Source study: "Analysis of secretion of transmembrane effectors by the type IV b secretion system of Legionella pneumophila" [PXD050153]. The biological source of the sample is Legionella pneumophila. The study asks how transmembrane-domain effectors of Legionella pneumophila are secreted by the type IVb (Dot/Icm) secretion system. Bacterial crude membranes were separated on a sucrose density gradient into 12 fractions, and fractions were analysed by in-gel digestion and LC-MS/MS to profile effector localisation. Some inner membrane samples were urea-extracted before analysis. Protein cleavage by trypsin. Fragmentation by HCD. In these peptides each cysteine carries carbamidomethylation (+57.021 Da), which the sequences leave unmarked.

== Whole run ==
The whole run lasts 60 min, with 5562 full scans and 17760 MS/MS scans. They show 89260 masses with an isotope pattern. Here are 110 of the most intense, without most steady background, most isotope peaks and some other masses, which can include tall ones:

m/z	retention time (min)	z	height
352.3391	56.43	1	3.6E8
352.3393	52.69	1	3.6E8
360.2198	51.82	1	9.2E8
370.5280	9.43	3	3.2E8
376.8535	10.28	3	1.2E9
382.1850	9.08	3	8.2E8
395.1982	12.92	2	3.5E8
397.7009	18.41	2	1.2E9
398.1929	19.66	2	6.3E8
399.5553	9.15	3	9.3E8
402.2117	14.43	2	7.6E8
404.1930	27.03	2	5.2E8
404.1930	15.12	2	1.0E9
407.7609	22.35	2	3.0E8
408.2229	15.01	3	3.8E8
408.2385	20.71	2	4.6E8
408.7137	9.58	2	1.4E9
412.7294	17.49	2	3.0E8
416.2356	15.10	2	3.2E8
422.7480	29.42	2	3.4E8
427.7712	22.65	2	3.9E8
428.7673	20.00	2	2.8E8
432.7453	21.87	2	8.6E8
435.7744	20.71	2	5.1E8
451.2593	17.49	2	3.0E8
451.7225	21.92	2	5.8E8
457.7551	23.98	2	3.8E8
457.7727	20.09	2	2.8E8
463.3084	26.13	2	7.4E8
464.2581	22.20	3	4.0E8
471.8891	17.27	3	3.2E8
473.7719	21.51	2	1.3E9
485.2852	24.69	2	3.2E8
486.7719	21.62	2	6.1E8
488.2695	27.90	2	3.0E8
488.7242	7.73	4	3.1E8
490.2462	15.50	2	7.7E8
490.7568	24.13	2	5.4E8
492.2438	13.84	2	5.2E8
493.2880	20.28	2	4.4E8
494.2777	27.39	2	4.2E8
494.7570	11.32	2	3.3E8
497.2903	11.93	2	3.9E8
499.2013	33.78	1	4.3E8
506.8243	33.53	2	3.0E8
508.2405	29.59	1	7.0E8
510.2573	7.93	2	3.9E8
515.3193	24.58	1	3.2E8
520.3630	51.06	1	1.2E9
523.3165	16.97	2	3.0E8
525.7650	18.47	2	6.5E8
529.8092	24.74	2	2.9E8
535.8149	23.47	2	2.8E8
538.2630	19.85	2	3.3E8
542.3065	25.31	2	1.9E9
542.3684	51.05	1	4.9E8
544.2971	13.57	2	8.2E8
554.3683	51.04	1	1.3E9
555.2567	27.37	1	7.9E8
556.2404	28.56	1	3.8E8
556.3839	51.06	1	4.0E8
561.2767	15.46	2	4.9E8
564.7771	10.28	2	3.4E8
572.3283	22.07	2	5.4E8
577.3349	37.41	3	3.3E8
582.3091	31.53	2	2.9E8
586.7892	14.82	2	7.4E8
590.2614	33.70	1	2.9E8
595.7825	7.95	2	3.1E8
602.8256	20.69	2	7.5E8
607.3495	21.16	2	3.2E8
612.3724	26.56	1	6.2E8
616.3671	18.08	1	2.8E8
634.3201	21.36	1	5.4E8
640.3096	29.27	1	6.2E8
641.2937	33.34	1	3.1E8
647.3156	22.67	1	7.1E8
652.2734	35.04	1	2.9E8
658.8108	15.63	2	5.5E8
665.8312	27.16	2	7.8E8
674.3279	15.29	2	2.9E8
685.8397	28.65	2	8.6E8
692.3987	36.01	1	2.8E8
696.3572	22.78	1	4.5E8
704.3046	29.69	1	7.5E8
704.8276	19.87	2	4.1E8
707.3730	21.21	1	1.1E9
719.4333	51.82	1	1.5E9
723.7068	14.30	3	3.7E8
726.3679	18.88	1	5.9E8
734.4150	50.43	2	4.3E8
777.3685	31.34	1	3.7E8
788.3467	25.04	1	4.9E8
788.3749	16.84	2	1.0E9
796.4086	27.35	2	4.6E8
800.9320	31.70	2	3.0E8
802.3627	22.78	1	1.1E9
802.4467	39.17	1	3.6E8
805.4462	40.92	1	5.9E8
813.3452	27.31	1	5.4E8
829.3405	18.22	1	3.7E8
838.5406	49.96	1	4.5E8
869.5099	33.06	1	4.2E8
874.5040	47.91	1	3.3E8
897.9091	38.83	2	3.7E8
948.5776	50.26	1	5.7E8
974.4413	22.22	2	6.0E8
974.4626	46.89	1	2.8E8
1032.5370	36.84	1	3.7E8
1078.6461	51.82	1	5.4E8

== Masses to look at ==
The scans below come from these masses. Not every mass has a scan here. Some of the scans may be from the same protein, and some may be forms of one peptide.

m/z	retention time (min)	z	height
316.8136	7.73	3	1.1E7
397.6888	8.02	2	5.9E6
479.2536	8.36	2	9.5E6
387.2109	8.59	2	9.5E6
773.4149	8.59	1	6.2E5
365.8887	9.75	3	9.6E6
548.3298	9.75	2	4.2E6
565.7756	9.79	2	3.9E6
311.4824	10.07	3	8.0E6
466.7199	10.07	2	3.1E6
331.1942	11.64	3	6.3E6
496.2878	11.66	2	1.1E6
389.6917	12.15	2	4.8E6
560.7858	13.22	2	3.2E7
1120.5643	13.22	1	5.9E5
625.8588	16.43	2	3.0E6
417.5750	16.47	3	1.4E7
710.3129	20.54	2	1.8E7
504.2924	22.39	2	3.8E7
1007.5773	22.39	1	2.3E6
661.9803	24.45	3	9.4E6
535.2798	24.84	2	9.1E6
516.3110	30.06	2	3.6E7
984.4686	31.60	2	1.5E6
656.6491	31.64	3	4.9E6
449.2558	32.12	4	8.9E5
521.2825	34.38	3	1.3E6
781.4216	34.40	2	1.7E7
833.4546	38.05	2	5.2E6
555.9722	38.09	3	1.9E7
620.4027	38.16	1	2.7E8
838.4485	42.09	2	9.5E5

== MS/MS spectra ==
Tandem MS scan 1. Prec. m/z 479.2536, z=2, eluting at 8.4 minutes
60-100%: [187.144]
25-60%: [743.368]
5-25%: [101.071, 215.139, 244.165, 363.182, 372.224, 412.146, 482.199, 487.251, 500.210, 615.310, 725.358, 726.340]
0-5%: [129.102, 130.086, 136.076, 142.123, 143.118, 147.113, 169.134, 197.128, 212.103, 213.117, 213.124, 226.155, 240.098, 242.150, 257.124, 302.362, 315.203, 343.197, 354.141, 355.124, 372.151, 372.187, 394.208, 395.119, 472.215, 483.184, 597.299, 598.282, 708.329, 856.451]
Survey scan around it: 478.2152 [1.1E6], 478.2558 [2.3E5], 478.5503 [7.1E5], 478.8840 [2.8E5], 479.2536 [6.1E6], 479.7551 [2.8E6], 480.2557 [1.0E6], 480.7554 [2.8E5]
Interpretation: TIQQDGAPK
Estimated confidence: very high
Source protein: Endolytic peptidoglycan transglycosylase RlpA (rlpA_1, A0A378K848)
Fragment matches:
187.144 a2
743.368 y7
244.165 y2
726.340 y7-17
215.139 b2
101.071 imm(Q)
615.310 y6
725.358 y7-18
372.224 y4
487.251 y5
363.182 y7-18^2
226.155 y2-18
598.282 y6-17
129.102 y1-18
147.113 y1
372.151 internal QQD
257.124 internal QQ
315.203 y3
597.299 y6-18
130.086 y1-17
372.187 y7^2
242.150 internal IQ
856.451 y8
197.128 b2-18
343.197 b3

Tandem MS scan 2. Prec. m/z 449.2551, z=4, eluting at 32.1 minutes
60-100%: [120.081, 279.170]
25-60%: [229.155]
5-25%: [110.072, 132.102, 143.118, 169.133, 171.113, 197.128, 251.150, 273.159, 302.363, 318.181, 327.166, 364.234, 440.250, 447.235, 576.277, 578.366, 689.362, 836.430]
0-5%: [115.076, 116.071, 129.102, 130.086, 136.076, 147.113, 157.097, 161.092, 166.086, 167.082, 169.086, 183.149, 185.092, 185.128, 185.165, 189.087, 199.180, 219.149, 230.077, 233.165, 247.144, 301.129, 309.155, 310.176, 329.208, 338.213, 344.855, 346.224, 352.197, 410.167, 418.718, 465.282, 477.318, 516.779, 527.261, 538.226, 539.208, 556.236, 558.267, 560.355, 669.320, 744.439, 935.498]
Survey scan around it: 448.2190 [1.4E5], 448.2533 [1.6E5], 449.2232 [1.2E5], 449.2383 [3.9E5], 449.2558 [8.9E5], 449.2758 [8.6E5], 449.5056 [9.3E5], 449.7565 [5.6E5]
Interpretation: LIHITPSPVFIEHYK
Estimated confidence: low
Could also be: LLHITPSPVFIEHYK (low)
I/L variants: identical fragment masses.
Source protein: Endolytic peptidoglycan transglycosylase RlpA (rlpA_1, A0A378K848)
Fragment matches (top candidate):
120.081 imm(F)
836.430 y6
364.234 b3
110.072 imm(H)
578.366 b5
689.362 y5
576.277 y4
447.235 y3
516.779 y8^2
199.180 a2
310.176 y2
935.498 y7
129.102 y1-18
465.282 internal IHIT
560.355 b5-18
147.113 y1
338.213 b6^2
477.318 b4
136.076 imm(Y)
418.718 y6^2
344.855 y8^3
329.208 b6-18^2
352.197 internal HIT
558.267 y4-18
527.261 internal FIEH
744.439 b7-18
346.224 b3-18
130.086 y1-17

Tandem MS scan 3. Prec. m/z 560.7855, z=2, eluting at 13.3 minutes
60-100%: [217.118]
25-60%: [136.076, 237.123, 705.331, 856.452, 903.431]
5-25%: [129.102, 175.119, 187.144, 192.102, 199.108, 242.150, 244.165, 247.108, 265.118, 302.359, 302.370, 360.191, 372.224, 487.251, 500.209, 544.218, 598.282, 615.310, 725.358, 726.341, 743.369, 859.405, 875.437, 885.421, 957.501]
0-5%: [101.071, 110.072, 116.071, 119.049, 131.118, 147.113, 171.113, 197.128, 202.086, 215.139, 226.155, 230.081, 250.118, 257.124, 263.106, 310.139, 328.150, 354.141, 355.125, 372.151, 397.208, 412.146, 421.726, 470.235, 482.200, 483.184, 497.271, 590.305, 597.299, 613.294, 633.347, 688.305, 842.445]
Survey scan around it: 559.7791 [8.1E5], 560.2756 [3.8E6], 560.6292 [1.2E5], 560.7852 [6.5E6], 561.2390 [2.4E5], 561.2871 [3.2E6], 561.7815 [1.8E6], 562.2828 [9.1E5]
Compared with scan 1, the neutral mass is about 163.06 Da heavier. Recurring here: that scan's y1, y2, y4, y5, y6, y7 and y8.
Interpretation: YTIQQDGAPK
Estimated confidence: very high
Source protein: Endolytic peptidoglycan transglycosylase RlpA (rlpA_1, A0A378K848)
Fragment matches:
136.076 imm(Y)
856.452 y8
237.123 a2
244.165 y2
743.369 y7
265.118 b2
615.310 y6
726.341 y7-17
247.108 b2-18
187.144 internal TI-28
372.224 y4
957.501 y9
487.251 y5
360.191 b3-18
242.150 internal IQ
598.282 y6-17
129.102 y1-18
725.358 y7-18
226.155 y2-18
147.113 y1
372.151 internal QQD
101.071 imm(Q)
597.299 y6-18
215.139 internal TI
197.128 internal TI-18
257.124 internal QQ

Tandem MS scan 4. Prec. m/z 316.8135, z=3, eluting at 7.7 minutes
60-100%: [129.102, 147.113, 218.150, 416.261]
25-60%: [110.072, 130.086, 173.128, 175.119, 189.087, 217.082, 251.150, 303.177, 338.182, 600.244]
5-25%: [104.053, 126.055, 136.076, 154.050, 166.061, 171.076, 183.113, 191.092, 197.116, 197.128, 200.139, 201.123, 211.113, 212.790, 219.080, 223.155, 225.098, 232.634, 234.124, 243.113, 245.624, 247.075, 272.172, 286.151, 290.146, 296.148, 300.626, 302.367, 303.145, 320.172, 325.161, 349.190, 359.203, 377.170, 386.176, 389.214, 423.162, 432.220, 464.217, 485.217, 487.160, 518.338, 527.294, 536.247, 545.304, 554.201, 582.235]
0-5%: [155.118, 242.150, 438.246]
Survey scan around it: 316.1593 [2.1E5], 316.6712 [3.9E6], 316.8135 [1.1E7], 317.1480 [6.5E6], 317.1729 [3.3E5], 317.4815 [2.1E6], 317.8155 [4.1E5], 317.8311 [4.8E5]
Interpretation: IHSM[Oxidation]DMAK
Estimated confidence: very high
Source protein: CAP domain-containing protein (NCTC12000_01035, A0A378K2B5)
Fragment matches:
129.102 y1-18
218.150 y2
147.113 y1
251.150 b2
130.086 y1-17
110.072 imm(H)
338.182 b3
600.244 b5
349.190 y3
104.053 imm(M)
464.217 y4
200.139 y2-18
536.247 b5-64
201.123 y2-17
320.172 b3-18
487.160 internal HSM[Oxidation]D
300.626 b5^2
485.217 b4
243.113 b4^2
223.155 a2
582.235 b5-18

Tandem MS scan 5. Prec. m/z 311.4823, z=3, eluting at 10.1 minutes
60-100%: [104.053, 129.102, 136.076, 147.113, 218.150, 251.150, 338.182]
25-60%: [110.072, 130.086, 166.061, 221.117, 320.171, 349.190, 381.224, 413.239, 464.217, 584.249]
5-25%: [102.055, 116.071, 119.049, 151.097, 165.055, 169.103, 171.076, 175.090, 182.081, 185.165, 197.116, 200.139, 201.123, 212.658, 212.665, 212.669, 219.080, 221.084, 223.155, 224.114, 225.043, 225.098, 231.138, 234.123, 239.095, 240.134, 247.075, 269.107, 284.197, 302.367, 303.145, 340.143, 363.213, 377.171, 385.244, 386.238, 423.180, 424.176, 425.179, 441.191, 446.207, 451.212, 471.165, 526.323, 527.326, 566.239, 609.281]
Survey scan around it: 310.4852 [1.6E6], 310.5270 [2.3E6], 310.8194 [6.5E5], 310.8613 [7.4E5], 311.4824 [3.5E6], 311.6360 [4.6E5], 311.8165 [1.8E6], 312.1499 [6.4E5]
Compared with scan 4, this peptide measures about 15.99 Da lighter. Recurring here: scan 4's b2, b3, y1, y2, y3 and y4. Shifted by that mass: scan 4's b5 to 584.249.
Interpretation: IHSMDMAK
Estimated confidence: very high
Source protein: CAP domain-containing protein (NCTC12000_01035, A0A378K2B5)
Fragment matches:
147.113 y1
129.102 y1-18
218.150 y2
338.182 b3
251.150 b2
104.053 imm(M)
130.086 y1-17
110.072 imm(H)
349.190 y3
464.217 y4
320.171 b3-18
584.249 b5
471.165 internal HSMD
219.080 internal SM
225.098 internal HS
200.139 y2-18
247.075 internal MD
201.123 y2-17
223.155 a2
451.212 b4-18
566.239 b5-18
446.207 y4-18

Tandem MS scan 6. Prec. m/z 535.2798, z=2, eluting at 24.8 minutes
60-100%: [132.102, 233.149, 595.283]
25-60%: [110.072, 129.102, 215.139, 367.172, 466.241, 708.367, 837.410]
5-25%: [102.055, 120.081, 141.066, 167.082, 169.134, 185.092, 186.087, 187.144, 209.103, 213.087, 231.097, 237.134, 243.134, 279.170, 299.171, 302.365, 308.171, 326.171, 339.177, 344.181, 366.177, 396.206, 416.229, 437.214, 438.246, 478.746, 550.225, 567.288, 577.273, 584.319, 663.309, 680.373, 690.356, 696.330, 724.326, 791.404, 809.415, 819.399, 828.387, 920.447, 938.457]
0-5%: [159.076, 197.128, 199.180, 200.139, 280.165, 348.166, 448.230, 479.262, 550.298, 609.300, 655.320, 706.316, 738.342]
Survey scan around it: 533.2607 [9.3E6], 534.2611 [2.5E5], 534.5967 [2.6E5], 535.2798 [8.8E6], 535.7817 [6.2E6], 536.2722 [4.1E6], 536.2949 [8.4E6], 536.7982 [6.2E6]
Interpretation: GTAHVEIETL
Estimated confidence: very high
Source protein: Endolytic peptidoglycan transglycosylase RlpA (rlpA_1, A0A378K848)
Fragment matches:
233.149 y2
132.102 y1
595.283 b6
837.410 b8
708.367 b7
466.241 b5
110.072 imm(H)
367.172 b4
215.139 y2-18
102.055 imm(E)
920.447 b9-18
438.246 a5
680.373 a7
339.177 a4
809.415 a8
938.457 b9
213.087 internal ET-18
690.356 b7-18
819.399 b8-18
577.273 b6-18
243.134 internal EI
567.288 a6
344.181 y3-18
209.103 internal AH
366.177 internal HVE
231.097 internal ET
437.214 internal AHVE
237.134 internal HV
141.066 b2-18
308.171 internal AHV
348.166 internal HVE-18
448.230 b5-18
159.076 b2
479.262 internal HVEI

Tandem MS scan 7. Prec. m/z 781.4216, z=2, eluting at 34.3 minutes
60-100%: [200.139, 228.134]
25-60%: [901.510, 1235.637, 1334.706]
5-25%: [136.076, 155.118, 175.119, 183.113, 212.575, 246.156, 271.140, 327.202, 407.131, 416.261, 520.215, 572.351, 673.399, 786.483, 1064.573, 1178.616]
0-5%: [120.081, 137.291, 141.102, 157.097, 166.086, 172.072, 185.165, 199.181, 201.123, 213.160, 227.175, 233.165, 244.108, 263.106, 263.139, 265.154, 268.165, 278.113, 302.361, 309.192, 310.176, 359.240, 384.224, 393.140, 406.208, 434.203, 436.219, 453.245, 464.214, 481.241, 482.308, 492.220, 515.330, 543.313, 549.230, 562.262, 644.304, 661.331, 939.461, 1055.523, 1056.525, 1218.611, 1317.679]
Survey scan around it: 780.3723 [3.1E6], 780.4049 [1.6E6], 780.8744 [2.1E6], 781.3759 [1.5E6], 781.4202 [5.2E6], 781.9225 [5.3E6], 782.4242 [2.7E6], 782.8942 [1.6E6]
Interpretation: NIVGNYDLTGVGIAR
Estimated confidence: very high
Source protein: CAP domain-containing protein (NCTC12000_01035, A0A378K2B5)
Fragment matches:
200.139 a2
228.134 b2
1235.637 y12
1334.706 y13
901.510 y9
673.399 y7
786.483 y8
327.202 b3
572.351 y6
1064.573 y10
416.261 y4
1178.616 y11
136.076 imm(Y)
246.156 y2
271.140 internal VGN
175.119 y1
393.140 internal NYD
515.330 y5
1218.611 y12-17
278.113 internal NY
213.160 internal IV
481.241 b5-17
1317.679 y13-17
185.165 internal IV-28
309.192 b3-18
384.224 b4
644.304 b6-17
359.240 y3
434.203 internal VGNY
661.331 b6
310.176 b3-17
157.097 internal VG
172.072 internal GN

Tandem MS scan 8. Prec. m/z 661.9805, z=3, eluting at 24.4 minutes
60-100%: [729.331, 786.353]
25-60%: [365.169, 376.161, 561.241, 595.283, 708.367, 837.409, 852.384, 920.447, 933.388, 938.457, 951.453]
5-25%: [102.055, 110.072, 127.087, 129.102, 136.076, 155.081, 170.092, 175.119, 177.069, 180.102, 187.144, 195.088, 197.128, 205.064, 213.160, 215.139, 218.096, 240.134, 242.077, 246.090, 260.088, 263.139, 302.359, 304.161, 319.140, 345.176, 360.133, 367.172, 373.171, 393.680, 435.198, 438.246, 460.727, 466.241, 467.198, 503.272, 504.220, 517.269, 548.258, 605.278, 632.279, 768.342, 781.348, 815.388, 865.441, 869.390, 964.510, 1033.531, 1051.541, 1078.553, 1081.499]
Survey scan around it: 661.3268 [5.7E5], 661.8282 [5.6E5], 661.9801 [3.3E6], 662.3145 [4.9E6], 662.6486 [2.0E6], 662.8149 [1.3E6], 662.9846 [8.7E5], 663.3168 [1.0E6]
Against scan 6, this peptide measures about 914.37 Da heavier. Recurring here: that scan's b4, b5, b6, b7, b8 and b9.
Interpretation: GTAHVEIETLM[Oxidation]GPAGQGHY
Estimated confidence: very high
Source protein: Endolytic peptidoglycan transglycosylase RlpA (rlpA_1, A0A378K848)
Fragment matches:
786.353 y8
729.331 y7
920.447 b9-18
938.457 b9
561.241 y5
933.388 y9
708.367 b7
365.169 y7^2
595.283 b6
376.161 y3
837.409 b8
632.279 y6
869.390 y16-17^2
1033.531 b10-18
466.241 b5
110.072 imm(H)
1051.541 b10
319.140 y2
460.727 b9-18^2
367.172 b4
155.081 internal GP
102.055 imm(E)
205.064 internal M[Oxidation]G
435.198 y9-64^2
548.258 internal PAGQGH
393.680 y8^2
467.198 y9^2
187.144 internal TL-28
127.087 internal GP-28
177.069 internal M[Oxidation]G-28
215.139 internal TL
438.246 a5
517.269 b10-18^2
197.128 internal TL-18
504.220 y4
136.076 imm(Y)
195.088 internal GH

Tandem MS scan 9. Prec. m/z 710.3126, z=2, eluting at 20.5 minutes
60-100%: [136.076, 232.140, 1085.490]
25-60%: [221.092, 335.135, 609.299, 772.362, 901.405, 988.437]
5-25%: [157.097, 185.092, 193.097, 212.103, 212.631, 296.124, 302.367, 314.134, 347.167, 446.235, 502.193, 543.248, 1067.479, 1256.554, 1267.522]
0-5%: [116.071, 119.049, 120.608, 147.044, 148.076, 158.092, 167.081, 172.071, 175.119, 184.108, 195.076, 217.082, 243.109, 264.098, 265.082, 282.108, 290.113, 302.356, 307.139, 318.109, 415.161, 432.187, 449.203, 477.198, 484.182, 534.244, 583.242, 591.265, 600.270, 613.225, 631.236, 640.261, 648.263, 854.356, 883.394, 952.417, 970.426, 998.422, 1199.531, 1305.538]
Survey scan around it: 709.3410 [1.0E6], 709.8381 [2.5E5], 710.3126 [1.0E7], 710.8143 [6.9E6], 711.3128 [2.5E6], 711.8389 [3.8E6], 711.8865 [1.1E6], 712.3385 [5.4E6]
Interpretation: YGNPSEYYVDGR
Estimated confidence: very high
Source protein: Endolytic peptidoglycan transglycosylase RlpA (rlpA_1, A0A378K848)
Fragment matches:
1085.490 y9
136.076 imm(Y)
232.140 y2
772.362 y6
221.092 b2
988.437 y8
609.299 y5
335.135 b3
901.405 y7
543.248 y9^2
347.167 y3
446.235 y4
185.092 internal PS
314.134 internal PSE
1256.554 y11
296.124 internal PSE-18
502.193 b5-17
193.097 a2
1067.479 y9-18
212.103 internal NP
157.097 internal PS-28
883.394 y7-18
477.198 internal PSEY
307.139 a3
970.426 y8-18
534.244 y9-18^2
318.109 b3-17
167.081 internal PS-18
175.119 y1
631.236 b6-17
648.263 b6
415.161 b4-17
1199.531 y10
640.261 internal PSEYY
217.082 internal SE
172.071 internal GN
184.108 internal NP-28
591.265 y10-18^2
432.187 b4
600.270 y10^2
158.092 y1-17

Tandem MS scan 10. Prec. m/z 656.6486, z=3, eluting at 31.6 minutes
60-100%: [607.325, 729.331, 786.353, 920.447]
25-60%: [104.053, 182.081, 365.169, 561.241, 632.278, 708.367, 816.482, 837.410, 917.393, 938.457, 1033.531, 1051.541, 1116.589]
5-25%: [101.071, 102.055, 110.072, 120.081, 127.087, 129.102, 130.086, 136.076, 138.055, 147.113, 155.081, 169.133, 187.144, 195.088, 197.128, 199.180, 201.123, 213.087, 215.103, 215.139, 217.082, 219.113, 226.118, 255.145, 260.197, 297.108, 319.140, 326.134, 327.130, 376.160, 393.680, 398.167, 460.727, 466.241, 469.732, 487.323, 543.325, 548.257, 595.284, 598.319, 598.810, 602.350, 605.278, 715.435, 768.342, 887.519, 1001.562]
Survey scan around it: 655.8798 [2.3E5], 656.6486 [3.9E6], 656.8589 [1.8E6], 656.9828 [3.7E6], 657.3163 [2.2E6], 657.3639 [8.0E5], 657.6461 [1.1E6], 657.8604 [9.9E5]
Compared with scan 8, the neutral mass is about 16.00 Da lighter. Recurring here: scan 8's y2, y3, y5, y6, y7, y7^2, y8 and y8^2. Shifted by that mass: that scan's y9 to 917.393.
Interpretation: GTAHVEIETLMGPAGQGHY
Estimated confidence: very high
Source protein: Endolytic peptidoglycan transglycosylase RlpA (rlpA_1, A0A378K848)
Fragment matches:
786.353 y8
729.331 y7
920.447 b9-18
365.169 y7^2
938.457 b9
561.241 y5
104.053 imm(M)
917.393 y9
632.278 y6
837.410 b8
1051.541 b10
708.367 b7
1033.531 b10-18
182.081 y1
595.284 b6
376.160 y3
110.072 imm(H)
319.140 y2
460.727 b9-18^2
466.241 b5
393.680 y8^2
127.087 internal GP-28
136.076 imm(Y)
548.257 internal PAGQGH
155.081 internal GP
102.055 imm(E)
187.144 internal TL-28
197.128 internal TL-18
469.732 b9^2
195.088 internal GH
215.139 internal TL
226.118 internal GPA
101.071 imm(Q)

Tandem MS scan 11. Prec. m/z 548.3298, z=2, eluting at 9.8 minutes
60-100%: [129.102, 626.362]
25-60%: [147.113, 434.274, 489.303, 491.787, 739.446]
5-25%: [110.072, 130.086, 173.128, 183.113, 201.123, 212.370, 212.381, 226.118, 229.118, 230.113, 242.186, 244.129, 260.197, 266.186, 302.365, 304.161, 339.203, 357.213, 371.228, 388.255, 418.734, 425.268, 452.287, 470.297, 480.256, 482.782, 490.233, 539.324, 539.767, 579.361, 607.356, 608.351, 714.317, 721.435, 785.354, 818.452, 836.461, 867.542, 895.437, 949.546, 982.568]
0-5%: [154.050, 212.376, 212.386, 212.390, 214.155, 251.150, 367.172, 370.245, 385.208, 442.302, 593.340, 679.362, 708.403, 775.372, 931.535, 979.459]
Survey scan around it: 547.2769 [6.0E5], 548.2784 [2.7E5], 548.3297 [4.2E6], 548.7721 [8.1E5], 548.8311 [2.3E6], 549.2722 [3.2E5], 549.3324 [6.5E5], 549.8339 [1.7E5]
Interpretation: IDKLHTQIK
Estimated confidence: very high
Source protein: CAP domain-containing protein (NCTC12000_01035, A0A378K2B5)
Fragment matches:
129.102 y1-18
626.362 y5
739.446 y6
147.113 y1
434.274 y7^2
489.303 y4
491.787 y8^2
982.568 y8
867.542 y7
470.297 b4
130.086 y1-17
244.129 internal DK
539.324 precursor-18^2
201.123 a2
608.351 y5-18
229.118 b2
260.197 y2
836.461 b7
452.287 b4-18
357.213 b3
721.435 y6-18
949.546 b8
607.356 b5
480.256 internal LHTQ
339.203 b3-18
388.255 y3
818.452 b7-18
579.361 a5
110.072 imm(H)
371.228 y3-17
230.113 internal TQ
482.782 y8-18^2
242.186 y2-18
418.734 b7^2
425.268 y7-18^2
931.535 b8-18
367.172 internal HTQ
370.245 y3-18
251.150 internal LH
442.302 a4
708.403 b6

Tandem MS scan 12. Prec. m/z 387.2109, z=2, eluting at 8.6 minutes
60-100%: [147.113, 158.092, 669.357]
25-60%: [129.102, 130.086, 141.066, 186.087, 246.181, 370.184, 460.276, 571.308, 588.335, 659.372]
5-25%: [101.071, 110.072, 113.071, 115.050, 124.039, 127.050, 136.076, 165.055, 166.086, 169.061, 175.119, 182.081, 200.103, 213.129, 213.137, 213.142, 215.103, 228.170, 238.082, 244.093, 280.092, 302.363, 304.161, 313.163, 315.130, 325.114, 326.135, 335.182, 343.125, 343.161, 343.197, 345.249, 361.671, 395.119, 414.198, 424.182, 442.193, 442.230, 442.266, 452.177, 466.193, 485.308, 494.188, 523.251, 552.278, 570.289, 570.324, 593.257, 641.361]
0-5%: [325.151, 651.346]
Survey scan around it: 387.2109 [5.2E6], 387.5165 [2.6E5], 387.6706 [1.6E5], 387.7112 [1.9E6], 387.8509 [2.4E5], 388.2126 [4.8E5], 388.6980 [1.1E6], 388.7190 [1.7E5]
Interpretation: NAQDVVK
Estimated confidence: very high
Source protein: CAP domain-containing protein (NCTC12000_01035, A0A378K2B5)
Fragment matches:
158.092 a2
147.113 y1
588.335 y5
571.308 y5-17
460.276 y4
659.372 y6
129.102 y1-18
246.181 y2
130.086 y1-17
186.087 b2
169.061 b2-17
345.249 y3
343.161 internal QDV
570.324 y5-18
244.093 internal QD
101.071 imm(Q)
215.103 internal DV
315.130 internal AQD
414.198 internal AQDV
442.266 y4-18
200.103 internal AQ
641.361 y6-18
228.170 y2-18
442.230 internal QDVV

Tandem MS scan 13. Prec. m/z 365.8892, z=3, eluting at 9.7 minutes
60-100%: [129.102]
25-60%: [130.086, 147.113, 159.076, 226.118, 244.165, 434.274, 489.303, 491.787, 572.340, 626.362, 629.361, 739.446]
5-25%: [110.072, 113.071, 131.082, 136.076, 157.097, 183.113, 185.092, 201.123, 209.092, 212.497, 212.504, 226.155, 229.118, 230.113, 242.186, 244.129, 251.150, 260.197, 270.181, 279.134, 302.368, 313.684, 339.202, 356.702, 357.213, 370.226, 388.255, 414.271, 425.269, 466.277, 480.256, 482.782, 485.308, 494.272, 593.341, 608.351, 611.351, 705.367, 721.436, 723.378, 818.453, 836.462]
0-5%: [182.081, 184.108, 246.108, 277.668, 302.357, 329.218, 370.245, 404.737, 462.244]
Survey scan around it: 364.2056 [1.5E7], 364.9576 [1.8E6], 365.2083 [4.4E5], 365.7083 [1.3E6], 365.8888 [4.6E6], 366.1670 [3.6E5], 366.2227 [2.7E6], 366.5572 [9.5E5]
Same neutral mass as scan 11, at another charge and at about the same time. Shared peaks include that scan's y1, y2, y3, y4, y5, y6, y7^2 and y8^2.
Interpretation: IDKLHTQIK
Estimated confidence: very high
Source protein: CAP domain-containing protein (NCTC12000_01035, A0A378K2B5)
Fragment matches:
129.102 y1-18
491.787 y8^2
626.362 y5
147.113 y1
739.446 y6
489.303 y4
130.086 y1-17
434.274 y7^2
244.129 internal DK
482.782 y8-18^2
260.197 y2
608.351 y5-18
110.072 imm(H)
494.272 internal DKLH
357.213 b3
339.202 b3-18
230.113 internal TQ
721.436 y6-18
480.256 internal LHTQ
425.269 y7-18^2
201.123 a2
836.462 b7
229.118 b2
388.255 y3
251.150 internal LH
242.186 y2-18
313.684 y5^2
818.453 b7-18
370.226 y6^2
370.245 y3-18
329.218 a3

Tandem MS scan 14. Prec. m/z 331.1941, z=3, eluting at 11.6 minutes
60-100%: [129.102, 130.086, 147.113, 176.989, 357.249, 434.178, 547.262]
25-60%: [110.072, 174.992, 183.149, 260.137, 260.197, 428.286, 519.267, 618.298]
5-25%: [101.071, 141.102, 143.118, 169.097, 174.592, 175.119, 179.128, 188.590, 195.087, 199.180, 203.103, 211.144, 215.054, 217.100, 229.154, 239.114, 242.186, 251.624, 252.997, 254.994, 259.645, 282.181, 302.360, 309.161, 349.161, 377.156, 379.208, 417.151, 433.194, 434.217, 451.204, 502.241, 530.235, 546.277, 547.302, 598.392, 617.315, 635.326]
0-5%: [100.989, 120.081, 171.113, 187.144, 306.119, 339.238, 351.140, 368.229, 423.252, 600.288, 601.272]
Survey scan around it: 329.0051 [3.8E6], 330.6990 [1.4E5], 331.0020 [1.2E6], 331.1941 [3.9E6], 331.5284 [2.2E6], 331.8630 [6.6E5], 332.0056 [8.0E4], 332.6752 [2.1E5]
Interpretation: QQHGLAPLK
Estimated confidence: very high
Source protein: CAP domain-containing protein (NCTC12000_01035, A0A378K2B5)
Fragment matches:
147.113 y1
547.262 b5-17
357.249 y3
434.178 b4-17
129.102 y1-18
130.086 y1-17
183.149 internal PL-28
618.298 b6-17
260.197 y2
428.286 y4
110.072 imm(H)
179.128 y3^2
211.144 internal PL
617.315 b6-18
377.156 b3-17
433.194 b4-18
598.392 y6
143.118 internal GL-28
635.326 b6
141.102 internal AP-28
169.097 internal AP
379.208 internal HGLA
546.277 b5-18
188.590 b3-18^2
101.071 a1
309.161 b6-18^2
242.186 y2-18
195.087 internal HG
239.114 b2-18
451.204 b4
217.100 b4-18^2
282.181 internal LAP
171.113 internal GL
368.229 y7^2
339.238 y3-18

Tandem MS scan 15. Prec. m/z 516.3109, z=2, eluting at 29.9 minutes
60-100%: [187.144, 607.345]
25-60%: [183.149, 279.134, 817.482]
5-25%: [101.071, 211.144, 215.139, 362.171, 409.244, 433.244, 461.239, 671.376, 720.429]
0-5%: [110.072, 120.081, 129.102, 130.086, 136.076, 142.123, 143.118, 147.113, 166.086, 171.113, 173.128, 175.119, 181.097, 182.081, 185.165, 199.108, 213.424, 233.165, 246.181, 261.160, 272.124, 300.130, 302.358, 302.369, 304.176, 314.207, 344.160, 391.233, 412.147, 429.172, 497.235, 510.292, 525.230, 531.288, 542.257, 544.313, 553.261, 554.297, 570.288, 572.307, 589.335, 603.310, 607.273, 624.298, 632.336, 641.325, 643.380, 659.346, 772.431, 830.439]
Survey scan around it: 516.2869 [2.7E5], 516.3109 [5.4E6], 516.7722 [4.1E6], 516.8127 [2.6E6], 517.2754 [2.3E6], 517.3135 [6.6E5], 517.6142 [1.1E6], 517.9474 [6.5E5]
Interpretation: TLPLPTYVK
Estimated confidence: very high
Source protein: Endolytic peptidoglycan transglycosylase RlpA (rlpA_1, A0A378K848)
Fragment matches:
187.144 a2
607.345 y5
183.149 internal LP-28
817.482 y7
211.144 internal LP
215.139 b2
409.244 y3
362.171 internal PTY
461.239 internal PTYV
720.429 y6
671.376 internal PLPTYV
344.160 internal PTY-18
572.307 internal PLPTY
147.113 y1
129.102 y1-18
589.335 y5-18
304.176 y5^2
171.113 internal PT-28
136.076 imm(Y)
510.292 y4
199.108 internal PT
246.181 y2
130.086 y1-17
181.097 internal PT-18
391.233 y3-18

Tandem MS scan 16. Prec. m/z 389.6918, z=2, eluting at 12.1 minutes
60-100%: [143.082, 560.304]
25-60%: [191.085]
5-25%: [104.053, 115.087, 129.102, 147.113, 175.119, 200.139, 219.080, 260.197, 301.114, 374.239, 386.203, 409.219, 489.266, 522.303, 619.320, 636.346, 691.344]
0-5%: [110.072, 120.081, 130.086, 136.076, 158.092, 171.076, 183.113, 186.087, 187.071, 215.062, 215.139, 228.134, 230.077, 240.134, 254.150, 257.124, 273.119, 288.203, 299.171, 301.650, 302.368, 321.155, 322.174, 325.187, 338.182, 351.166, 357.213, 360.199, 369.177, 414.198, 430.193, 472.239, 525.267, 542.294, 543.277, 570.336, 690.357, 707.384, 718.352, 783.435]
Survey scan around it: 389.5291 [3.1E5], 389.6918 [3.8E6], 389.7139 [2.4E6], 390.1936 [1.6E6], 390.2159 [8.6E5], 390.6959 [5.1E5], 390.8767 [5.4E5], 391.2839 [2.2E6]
Interpretation: SMADNLK
Estimated confidence: very high
Source protein: Endolytic peptidoglycan transglycosylase RlpA (rlpA_1, A0A378K848)
Fragment matches:
560.304 y5
191.085 a2
301.114 internal ADN
219.080 b2
374.239 y3
147.113 y1
489.266 y4
129.102 y1-18
260.197 y2
691.344 y6
104.053 imm(M)
414.198 internal ADNL
357.213 y3-17
130.086 y1-17
543.277 y5-17
472.239 y4-17
542.294 y5-18

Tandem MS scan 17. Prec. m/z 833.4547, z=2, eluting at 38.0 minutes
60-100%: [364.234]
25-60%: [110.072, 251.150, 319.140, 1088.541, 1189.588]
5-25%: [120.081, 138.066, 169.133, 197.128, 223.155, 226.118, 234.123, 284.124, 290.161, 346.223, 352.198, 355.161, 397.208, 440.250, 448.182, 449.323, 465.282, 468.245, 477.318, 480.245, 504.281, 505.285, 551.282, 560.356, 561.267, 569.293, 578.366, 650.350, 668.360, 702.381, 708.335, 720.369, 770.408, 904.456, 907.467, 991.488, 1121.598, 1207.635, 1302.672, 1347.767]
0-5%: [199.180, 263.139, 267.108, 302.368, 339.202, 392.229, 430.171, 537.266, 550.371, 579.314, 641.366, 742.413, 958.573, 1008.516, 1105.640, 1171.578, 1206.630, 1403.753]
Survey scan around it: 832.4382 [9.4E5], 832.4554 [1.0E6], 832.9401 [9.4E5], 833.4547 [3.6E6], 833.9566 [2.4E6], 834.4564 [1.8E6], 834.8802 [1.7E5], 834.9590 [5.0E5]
Interpretation: LIHITPSPVFIEHY
Estimated confidence: low
Could also be: LLHITPSPVFIEHY (low)
I/L variants: identical fragment masses.
Source protein: Endolytic peptidoglycan transglycosylase RlpA (rlpA_1, A0A378K848)
Fragment matches (top candidate):
364.234 b3
110.072 imm(H)
1189.588 y10
1088.541 y9
319.140 y2
251.150 internal IH
477.318 b4
578.366 b5
223.155 internal IH-28
1302.672 y11
720.369 y12^2
904.456 y7
352.198 internal HIT
448.182 y3
346.223 b3-18
120.081 imm(F)
708.335 y5
1347.767 b12
560.356 b5-18
561.267 y4
449.323 a4
169.133 internal PV-28
197.128 internal PV
991.488 y8
465.282 internal IHIT
430.171 y3-18
641.366 internal PSPVFI
267.108 internal EH
1105.640 b10
1171.578 y10-18
958.573 b9
199.180 a2
550.371 a5

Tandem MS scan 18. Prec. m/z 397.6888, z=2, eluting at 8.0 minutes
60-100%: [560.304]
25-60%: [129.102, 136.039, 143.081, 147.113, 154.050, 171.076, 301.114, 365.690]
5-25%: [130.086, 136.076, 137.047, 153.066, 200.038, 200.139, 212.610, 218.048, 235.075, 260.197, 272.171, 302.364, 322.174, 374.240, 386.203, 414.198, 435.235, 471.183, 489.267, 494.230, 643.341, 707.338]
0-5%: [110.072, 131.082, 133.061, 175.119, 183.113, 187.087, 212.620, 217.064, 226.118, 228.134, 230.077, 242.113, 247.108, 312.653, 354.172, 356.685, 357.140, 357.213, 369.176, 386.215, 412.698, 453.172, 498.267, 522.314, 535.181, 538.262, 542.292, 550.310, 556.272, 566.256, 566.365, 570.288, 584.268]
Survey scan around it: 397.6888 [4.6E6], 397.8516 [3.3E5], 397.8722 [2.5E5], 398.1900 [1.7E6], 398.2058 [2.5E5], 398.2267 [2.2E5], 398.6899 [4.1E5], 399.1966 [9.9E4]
Relative to scan 16, this peptide measures about 15.99 Da heavier. Shared peaks include that scan's y1, y2, y3, y4 and y5. Shifted by that mass: that scan's b2 to 235.075, y6 to 707.338.
Interpretation: SM[Oxidation]ADNLK
Estimated confidence: very high
Source protein: Endolytic peptidoglycan transglycosylase RlpA (rlpA_1, A0A378K848)
Fragment matches:
560.304 y5
365.690 precursor-64^2
147.113 y1
129.102 y1-18
171.076 b2-64
301.114 internal ADN
235.075 b2
322.174 y6-64^2
489.267 y4
130.086 y1-17
374.240 y3
260.197 y2
414.198 internal ADNL
471.183 b5-64
643.341 y6-64
707.338 y6
354.172 y6^2
357.140 b4-64
357.213 y3-17
217.064 b2-18
584.268 b6-64
242.113 b3-64
542.292 y5-18
535.181 b5

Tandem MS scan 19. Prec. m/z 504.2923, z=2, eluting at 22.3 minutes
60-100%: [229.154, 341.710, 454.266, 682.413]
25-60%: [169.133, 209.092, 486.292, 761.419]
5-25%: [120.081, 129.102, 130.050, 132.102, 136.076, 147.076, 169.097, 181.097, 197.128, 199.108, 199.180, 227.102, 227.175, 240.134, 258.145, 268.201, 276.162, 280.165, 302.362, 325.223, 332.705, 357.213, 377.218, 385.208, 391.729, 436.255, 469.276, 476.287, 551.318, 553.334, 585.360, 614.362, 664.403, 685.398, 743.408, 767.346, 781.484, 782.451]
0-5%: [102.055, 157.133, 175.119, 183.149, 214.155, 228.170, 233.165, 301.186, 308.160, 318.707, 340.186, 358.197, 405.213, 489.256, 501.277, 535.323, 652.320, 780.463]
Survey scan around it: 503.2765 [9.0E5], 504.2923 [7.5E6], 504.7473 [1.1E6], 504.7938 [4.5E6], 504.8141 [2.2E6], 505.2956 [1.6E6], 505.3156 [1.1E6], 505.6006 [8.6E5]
Interpretation: EPVPVKEPL
Estimated confidence: very high
Source protein: Endolytic peptidoglycan transglycosylase RlpA (rlpA_1, A0A378K848)
Fragment matches:
454.266 internal PVKE
341.710 y6^2
229.154 y2
682.413 y6
209.092 b2-18
761.419 b7-18
169.133 internal PV-28
486.292 y4
325.223 internal PVK
197.128 internal PV
240.134 internal KE-18
585.360 y5
132.102 y1
227.102 b2
199.108 a2
332.705 y6-18^2
664.403 y6-18
781.484 y7
551.318 internal PVKEP
258.145 internal KE
357.213 internal VKE
228.170 internal VK
358.197 y3
340.186 y3-18
102.055 a1
405.213 b4-18
308.160 b3-18

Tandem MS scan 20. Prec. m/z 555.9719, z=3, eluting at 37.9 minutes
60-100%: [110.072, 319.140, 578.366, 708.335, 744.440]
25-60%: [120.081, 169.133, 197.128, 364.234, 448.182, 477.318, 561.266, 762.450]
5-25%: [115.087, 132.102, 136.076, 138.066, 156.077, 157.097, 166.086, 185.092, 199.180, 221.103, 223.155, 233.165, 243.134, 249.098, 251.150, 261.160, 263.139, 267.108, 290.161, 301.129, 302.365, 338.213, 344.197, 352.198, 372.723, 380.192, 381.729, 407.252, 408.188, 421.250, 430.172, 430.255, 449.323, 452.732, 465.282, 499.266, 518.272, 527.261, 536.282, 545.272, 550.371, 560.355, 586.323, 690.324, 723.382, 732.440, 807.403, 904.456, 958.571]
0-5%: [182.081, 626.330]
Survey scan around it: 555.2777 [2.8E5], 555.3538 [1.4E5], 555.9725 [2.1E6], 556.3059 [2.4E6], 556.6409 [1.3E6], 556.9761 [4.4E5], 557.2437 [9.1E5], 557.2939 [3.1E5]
Interpretation: LIHITPSPVFIEHY
Estimated confidence: low
Could also be: LLHITPSPVFIEHY (low)
I/L variants: identical fragment masses.
Source protein: Endolytic peptidoglycan transglycosylase RlpA (rlpA_1, A0A378K848)
Fragment matches (top candidate):
708.335 y5
319.140 y2
744.440 b7-18
578.366 b5
110.072 imm(H)
364.234 b3
120.081 imm(F)
169.133 internal PV-28
762.450 b7
448.182 y3
477.318 b4
561.266 y4
197.128 internal PV
267.108 internal EH
430.172 y3-18
807.403 y6
527.261 internal FIEH
560.355 b5-18
904.456 y7
251.150 internal IH
249.098 internal EH-18
233.165 internal FI-28
452.732 y7^2
430.255 b8^2
243.134 internal IE
352.198 internal HIT
301.129 y2-18
380.192 internal IEH
136.076 imm(Y)
199.180 a2
958.571 b9
381.729 b7^2
372.723 b7-18^2
344.197 internal PVF
185.092 internal PS
157.097 internal PS-28
550.371 a5
338.213 b6^2
261.160 internal FI
465.282 internal IHIT
690.324 y5-18
586.323 internal PVFIE
223.155 internal IH-28
421.250 b8-18^2
723.382 internal PVFIEH
449.323 a4
182.081 y1

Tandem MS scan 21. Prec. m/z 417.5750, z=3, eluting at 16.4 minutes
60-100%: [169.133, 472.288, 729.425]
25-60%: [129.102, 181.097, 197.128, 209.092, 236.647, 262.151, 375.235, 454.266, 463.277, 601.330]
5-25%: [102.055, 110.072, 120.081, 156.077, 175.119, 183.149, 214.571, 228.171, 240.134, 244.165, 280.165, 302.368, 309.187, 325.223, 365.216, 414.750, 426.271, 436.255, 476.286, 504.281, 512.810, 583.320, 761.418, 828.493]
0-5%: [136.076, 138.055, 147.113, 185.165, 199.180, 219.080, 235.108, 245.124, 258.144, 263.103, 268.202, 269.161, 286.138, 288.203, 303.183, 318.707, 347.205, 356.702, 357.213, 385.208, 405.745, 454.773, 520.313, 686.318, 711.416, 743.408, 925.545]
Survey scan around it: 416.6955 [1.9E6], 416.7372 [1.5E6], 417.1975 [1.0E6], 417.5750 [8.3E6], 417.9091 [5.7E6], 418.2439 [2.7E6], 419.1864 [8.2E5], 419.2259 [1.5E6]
Compared with scan 19, this peptide measures about 243.13 Da heavier. Moved by the same mass: scan 19's y1 to 375.235 (y3 here), y2 to 472.288 (y4 here), y3 to 601.330 (y5 here), y4 to 729.425 (y6 here), y5 to 828.493 (y7 here).
Interpretation: EPVPVKEPLSR
Estimated confidence: very high
Source protein: Endolytic peptidoglycan transglycosylase RlpA (rlpA_1, A0A378K848)
Fragment matches:
472.288 y4
169.133 internal PV-28
729.425 y6
463.277 y8^2
209.092 b2-18
601.330 y5
197.128 internal PV
262.151 y2
454.266 internal PVKE
236.647 y4^2
375.235 y3
309.187 y8^3
365.216 y6^2
828.493 y7
175.119 y1
325.223 internal PVK
761.418 b7-18
583.320 y5-18
102.055 a1
414.750 y7^2
240.134 internal KE-18
228.171 internal VK
512.810 y9^2
504.281 b5-18
711.416 y6-18
258.144 internal KE
405.745 y7-18^2
357.213 internal VKE
356.702 y6-17^2
245.124 y2-17
925.545 y8

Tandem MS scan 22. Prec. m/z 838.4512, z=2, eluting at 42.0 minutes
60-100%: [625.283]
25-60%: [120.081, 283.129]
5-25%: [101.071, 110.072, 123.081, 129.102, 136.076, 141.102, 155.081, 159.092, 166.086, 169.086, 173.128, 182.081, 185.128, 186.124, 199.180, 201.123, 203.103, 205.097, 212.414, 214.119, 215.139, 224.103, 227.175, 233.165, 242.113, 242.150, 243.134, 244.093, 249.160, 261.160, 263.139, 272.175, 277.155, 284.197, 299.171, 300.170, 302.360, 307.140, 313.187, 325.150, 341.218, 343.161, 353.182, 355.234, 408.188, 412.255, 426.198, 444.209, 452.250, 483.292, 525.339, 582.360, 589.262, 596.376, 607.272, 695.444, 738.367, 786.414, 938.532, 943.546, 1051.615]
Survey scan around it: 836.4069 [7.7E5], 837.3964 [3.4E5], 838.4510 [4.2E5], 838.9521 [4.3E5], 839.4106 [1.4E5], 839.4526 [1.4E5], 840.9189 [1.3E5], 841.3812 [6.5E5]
Interpretation: LIQGLAVGGELPGSTTY
Estimated confidence: very high
Source protein: MFS transporter (tphA, A0A378K355)
Fragment matches:
625.283 y6
283.129 y2
136.076 imm(Y)
182.081 y1
214.119 internal VGG
412.255 b4
596.376 b6
199.180 a2
242.150 internal GLA
299.171 internal IQG
938.532 b10
227.175 b2
355.234 b3
695.444 b7
284.197 internal LAV
101.071 imm(Q)
525.339 b5
738.367 y7
343.161 internal VGGE
242.113 internal PGS
607.272 y6-18
1051.615 b11
341.218 internal GLAV
444.209 internal PGSTT
224.103 internal PGS-18
244.093 internal GGE

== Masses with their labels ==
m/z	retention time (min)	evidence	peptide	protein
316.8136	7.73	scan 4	IHSM[Oxidation]DMAK	CAP domain-containing protein (A0A378K2B5)
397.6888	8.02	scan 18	SM[Oxidation]ADNLK	Endolytic peptidoglycan transglycosylase RlpA (A0A378K848)
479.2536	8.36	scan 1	TIQQDGAPK	Endolytic peptidoglycan transglycosylase RlpA (A0A378K848)
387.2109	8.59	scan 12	NAQDVVK	CAP domain-containing protein (A0A378K2B5)
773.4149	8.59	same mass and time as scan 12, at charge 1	NAQDVVK	CAP domain-containing protein (A0A378K2B5)
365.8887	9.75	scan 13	IDKLHTQIK	CAP domain-containing protein (A0A378K2B5)
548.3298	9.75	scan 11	IDKLHTQIK	CAP domain-containing protein (A0A378K2B5)
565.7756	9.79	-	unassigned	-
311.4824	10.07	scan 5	IHSMDMAK	CAP domain-containing protein (A0A378K2B5)
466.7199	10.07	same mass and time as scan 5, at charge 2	IHSMDMAK	CAP domain-containing protein (A0A378K2B5)
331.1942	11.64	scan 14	QQHGLAPLK	CAP domain-containing protein (A0A378K2B5)
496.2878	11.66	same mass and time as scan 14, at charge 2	QQHGLAPLK	CAP domain-containing protein (A0A378K2B5)
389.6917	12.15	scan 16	SMADNLK	Endolytic peptidoglycan transglycosylase RlpA (A0A378K848)
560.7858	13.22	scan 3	YTIQQDGAPK	Endolytic peptidoglycan transglycosylase RlpA (A0A378K848)
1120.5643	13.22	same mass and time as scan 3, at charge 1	YTIQQDGAPK	Endolytic peptidoglycan transglycosylase RlpA (A0A378K848)
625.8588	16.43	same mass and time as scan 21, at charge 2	EPVPVKEPLSR	Endolytic peptidoglycan transglycosylase RlpA (A0A378K848)
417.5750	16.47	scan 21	EPVPVKEPLSR	Endolytic peptidoglycan transglycosylase RlpA (A0A378K848)
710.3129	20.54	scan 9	YGNPSEYYVDGR	Endolytic peptidoglycan transglycosylase RlpA (A0A378K848)
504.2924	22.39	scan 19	EPVPVKEPL	Endolytic peptidoglycan transglycosylase RlpA (A0A378K848)
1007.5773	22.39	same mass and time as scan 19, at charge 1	EPVPVKEPL	Endolytic peptidoglycan transglycosylase RlpA (A0A378K848)
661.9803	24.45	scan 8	GTAHVEIETLM[Oxidation]GPAGQGHY	Endolytic peptidoglycan transglycosylase RlpA (A0A378K848)
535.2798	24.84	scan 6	GTAHVEIETL	Endolytic peptidoglycan transglycosylase RlpA (A0A378K848)
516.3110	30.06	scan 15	TLPLPTYVK	Endolytic peptidoglycan transglycosylase RlpA (A0A378K848)
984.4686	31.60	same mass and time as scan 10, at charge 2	GTAHVEIETLMGPAGQGHY	Endolytic peptidoglycan transglycosylase RlpA (A0A378K848)
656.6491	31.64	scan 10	GTAHVEIETLMGPAGQGHY	Endolytic peptidoglycan transglycosylase RlpA (A0A378K848)
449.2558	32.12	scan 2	LIHITPSPVFIEHYK (I or L uncertain)	Endolytic peptidoglycan transglycosylase RlpA (A0A378K848)
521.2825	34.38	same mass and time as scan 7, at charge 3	NIVGNYDLTGVGIAR	CAP domain-containing protein (A0A378K2B5)
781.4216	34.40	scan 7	NIVGNYDLTGVGIAR	CAP domain-containing protein (A0A378K2B5)
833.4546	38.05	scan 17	LIHITPSPVFIEHY (I or L uncertain)	Endolytic peptidoglycan transglycosylase RlpA (A0A378K848)
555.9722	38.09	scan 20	LIHITPSPVFIEHY (I or L uncertain)	Endolytic peptidoglycan transglycosylase RlpA (A0A378K848)
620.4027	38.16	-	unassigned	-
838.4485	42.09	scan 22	LIQGLAVGGELPGSTTY	tphA

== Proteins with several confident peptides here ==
- Scans 1, 2, 3, 6, 8, 9, 10, 15, 16, 17, 18, 19, 20 and 21: 11 peptides of Endolytic peptidoglycan transglycosylase RlpA (rlpA_1, A0A378K848). These scans cover residues 49-58, 67-89, 135-143, 185-203, 223-237 and 251-257 of its 273 residues.
- Scans 4, 5, 7, 11, 12, 13 and 14: 5 peptides of CAP domain-containing protein (NCTC12000_01035, A0A378K2B5). These scans cover residues 51-59, 70-77, 91-99, 114-120 and 131-145 of its 184 residues.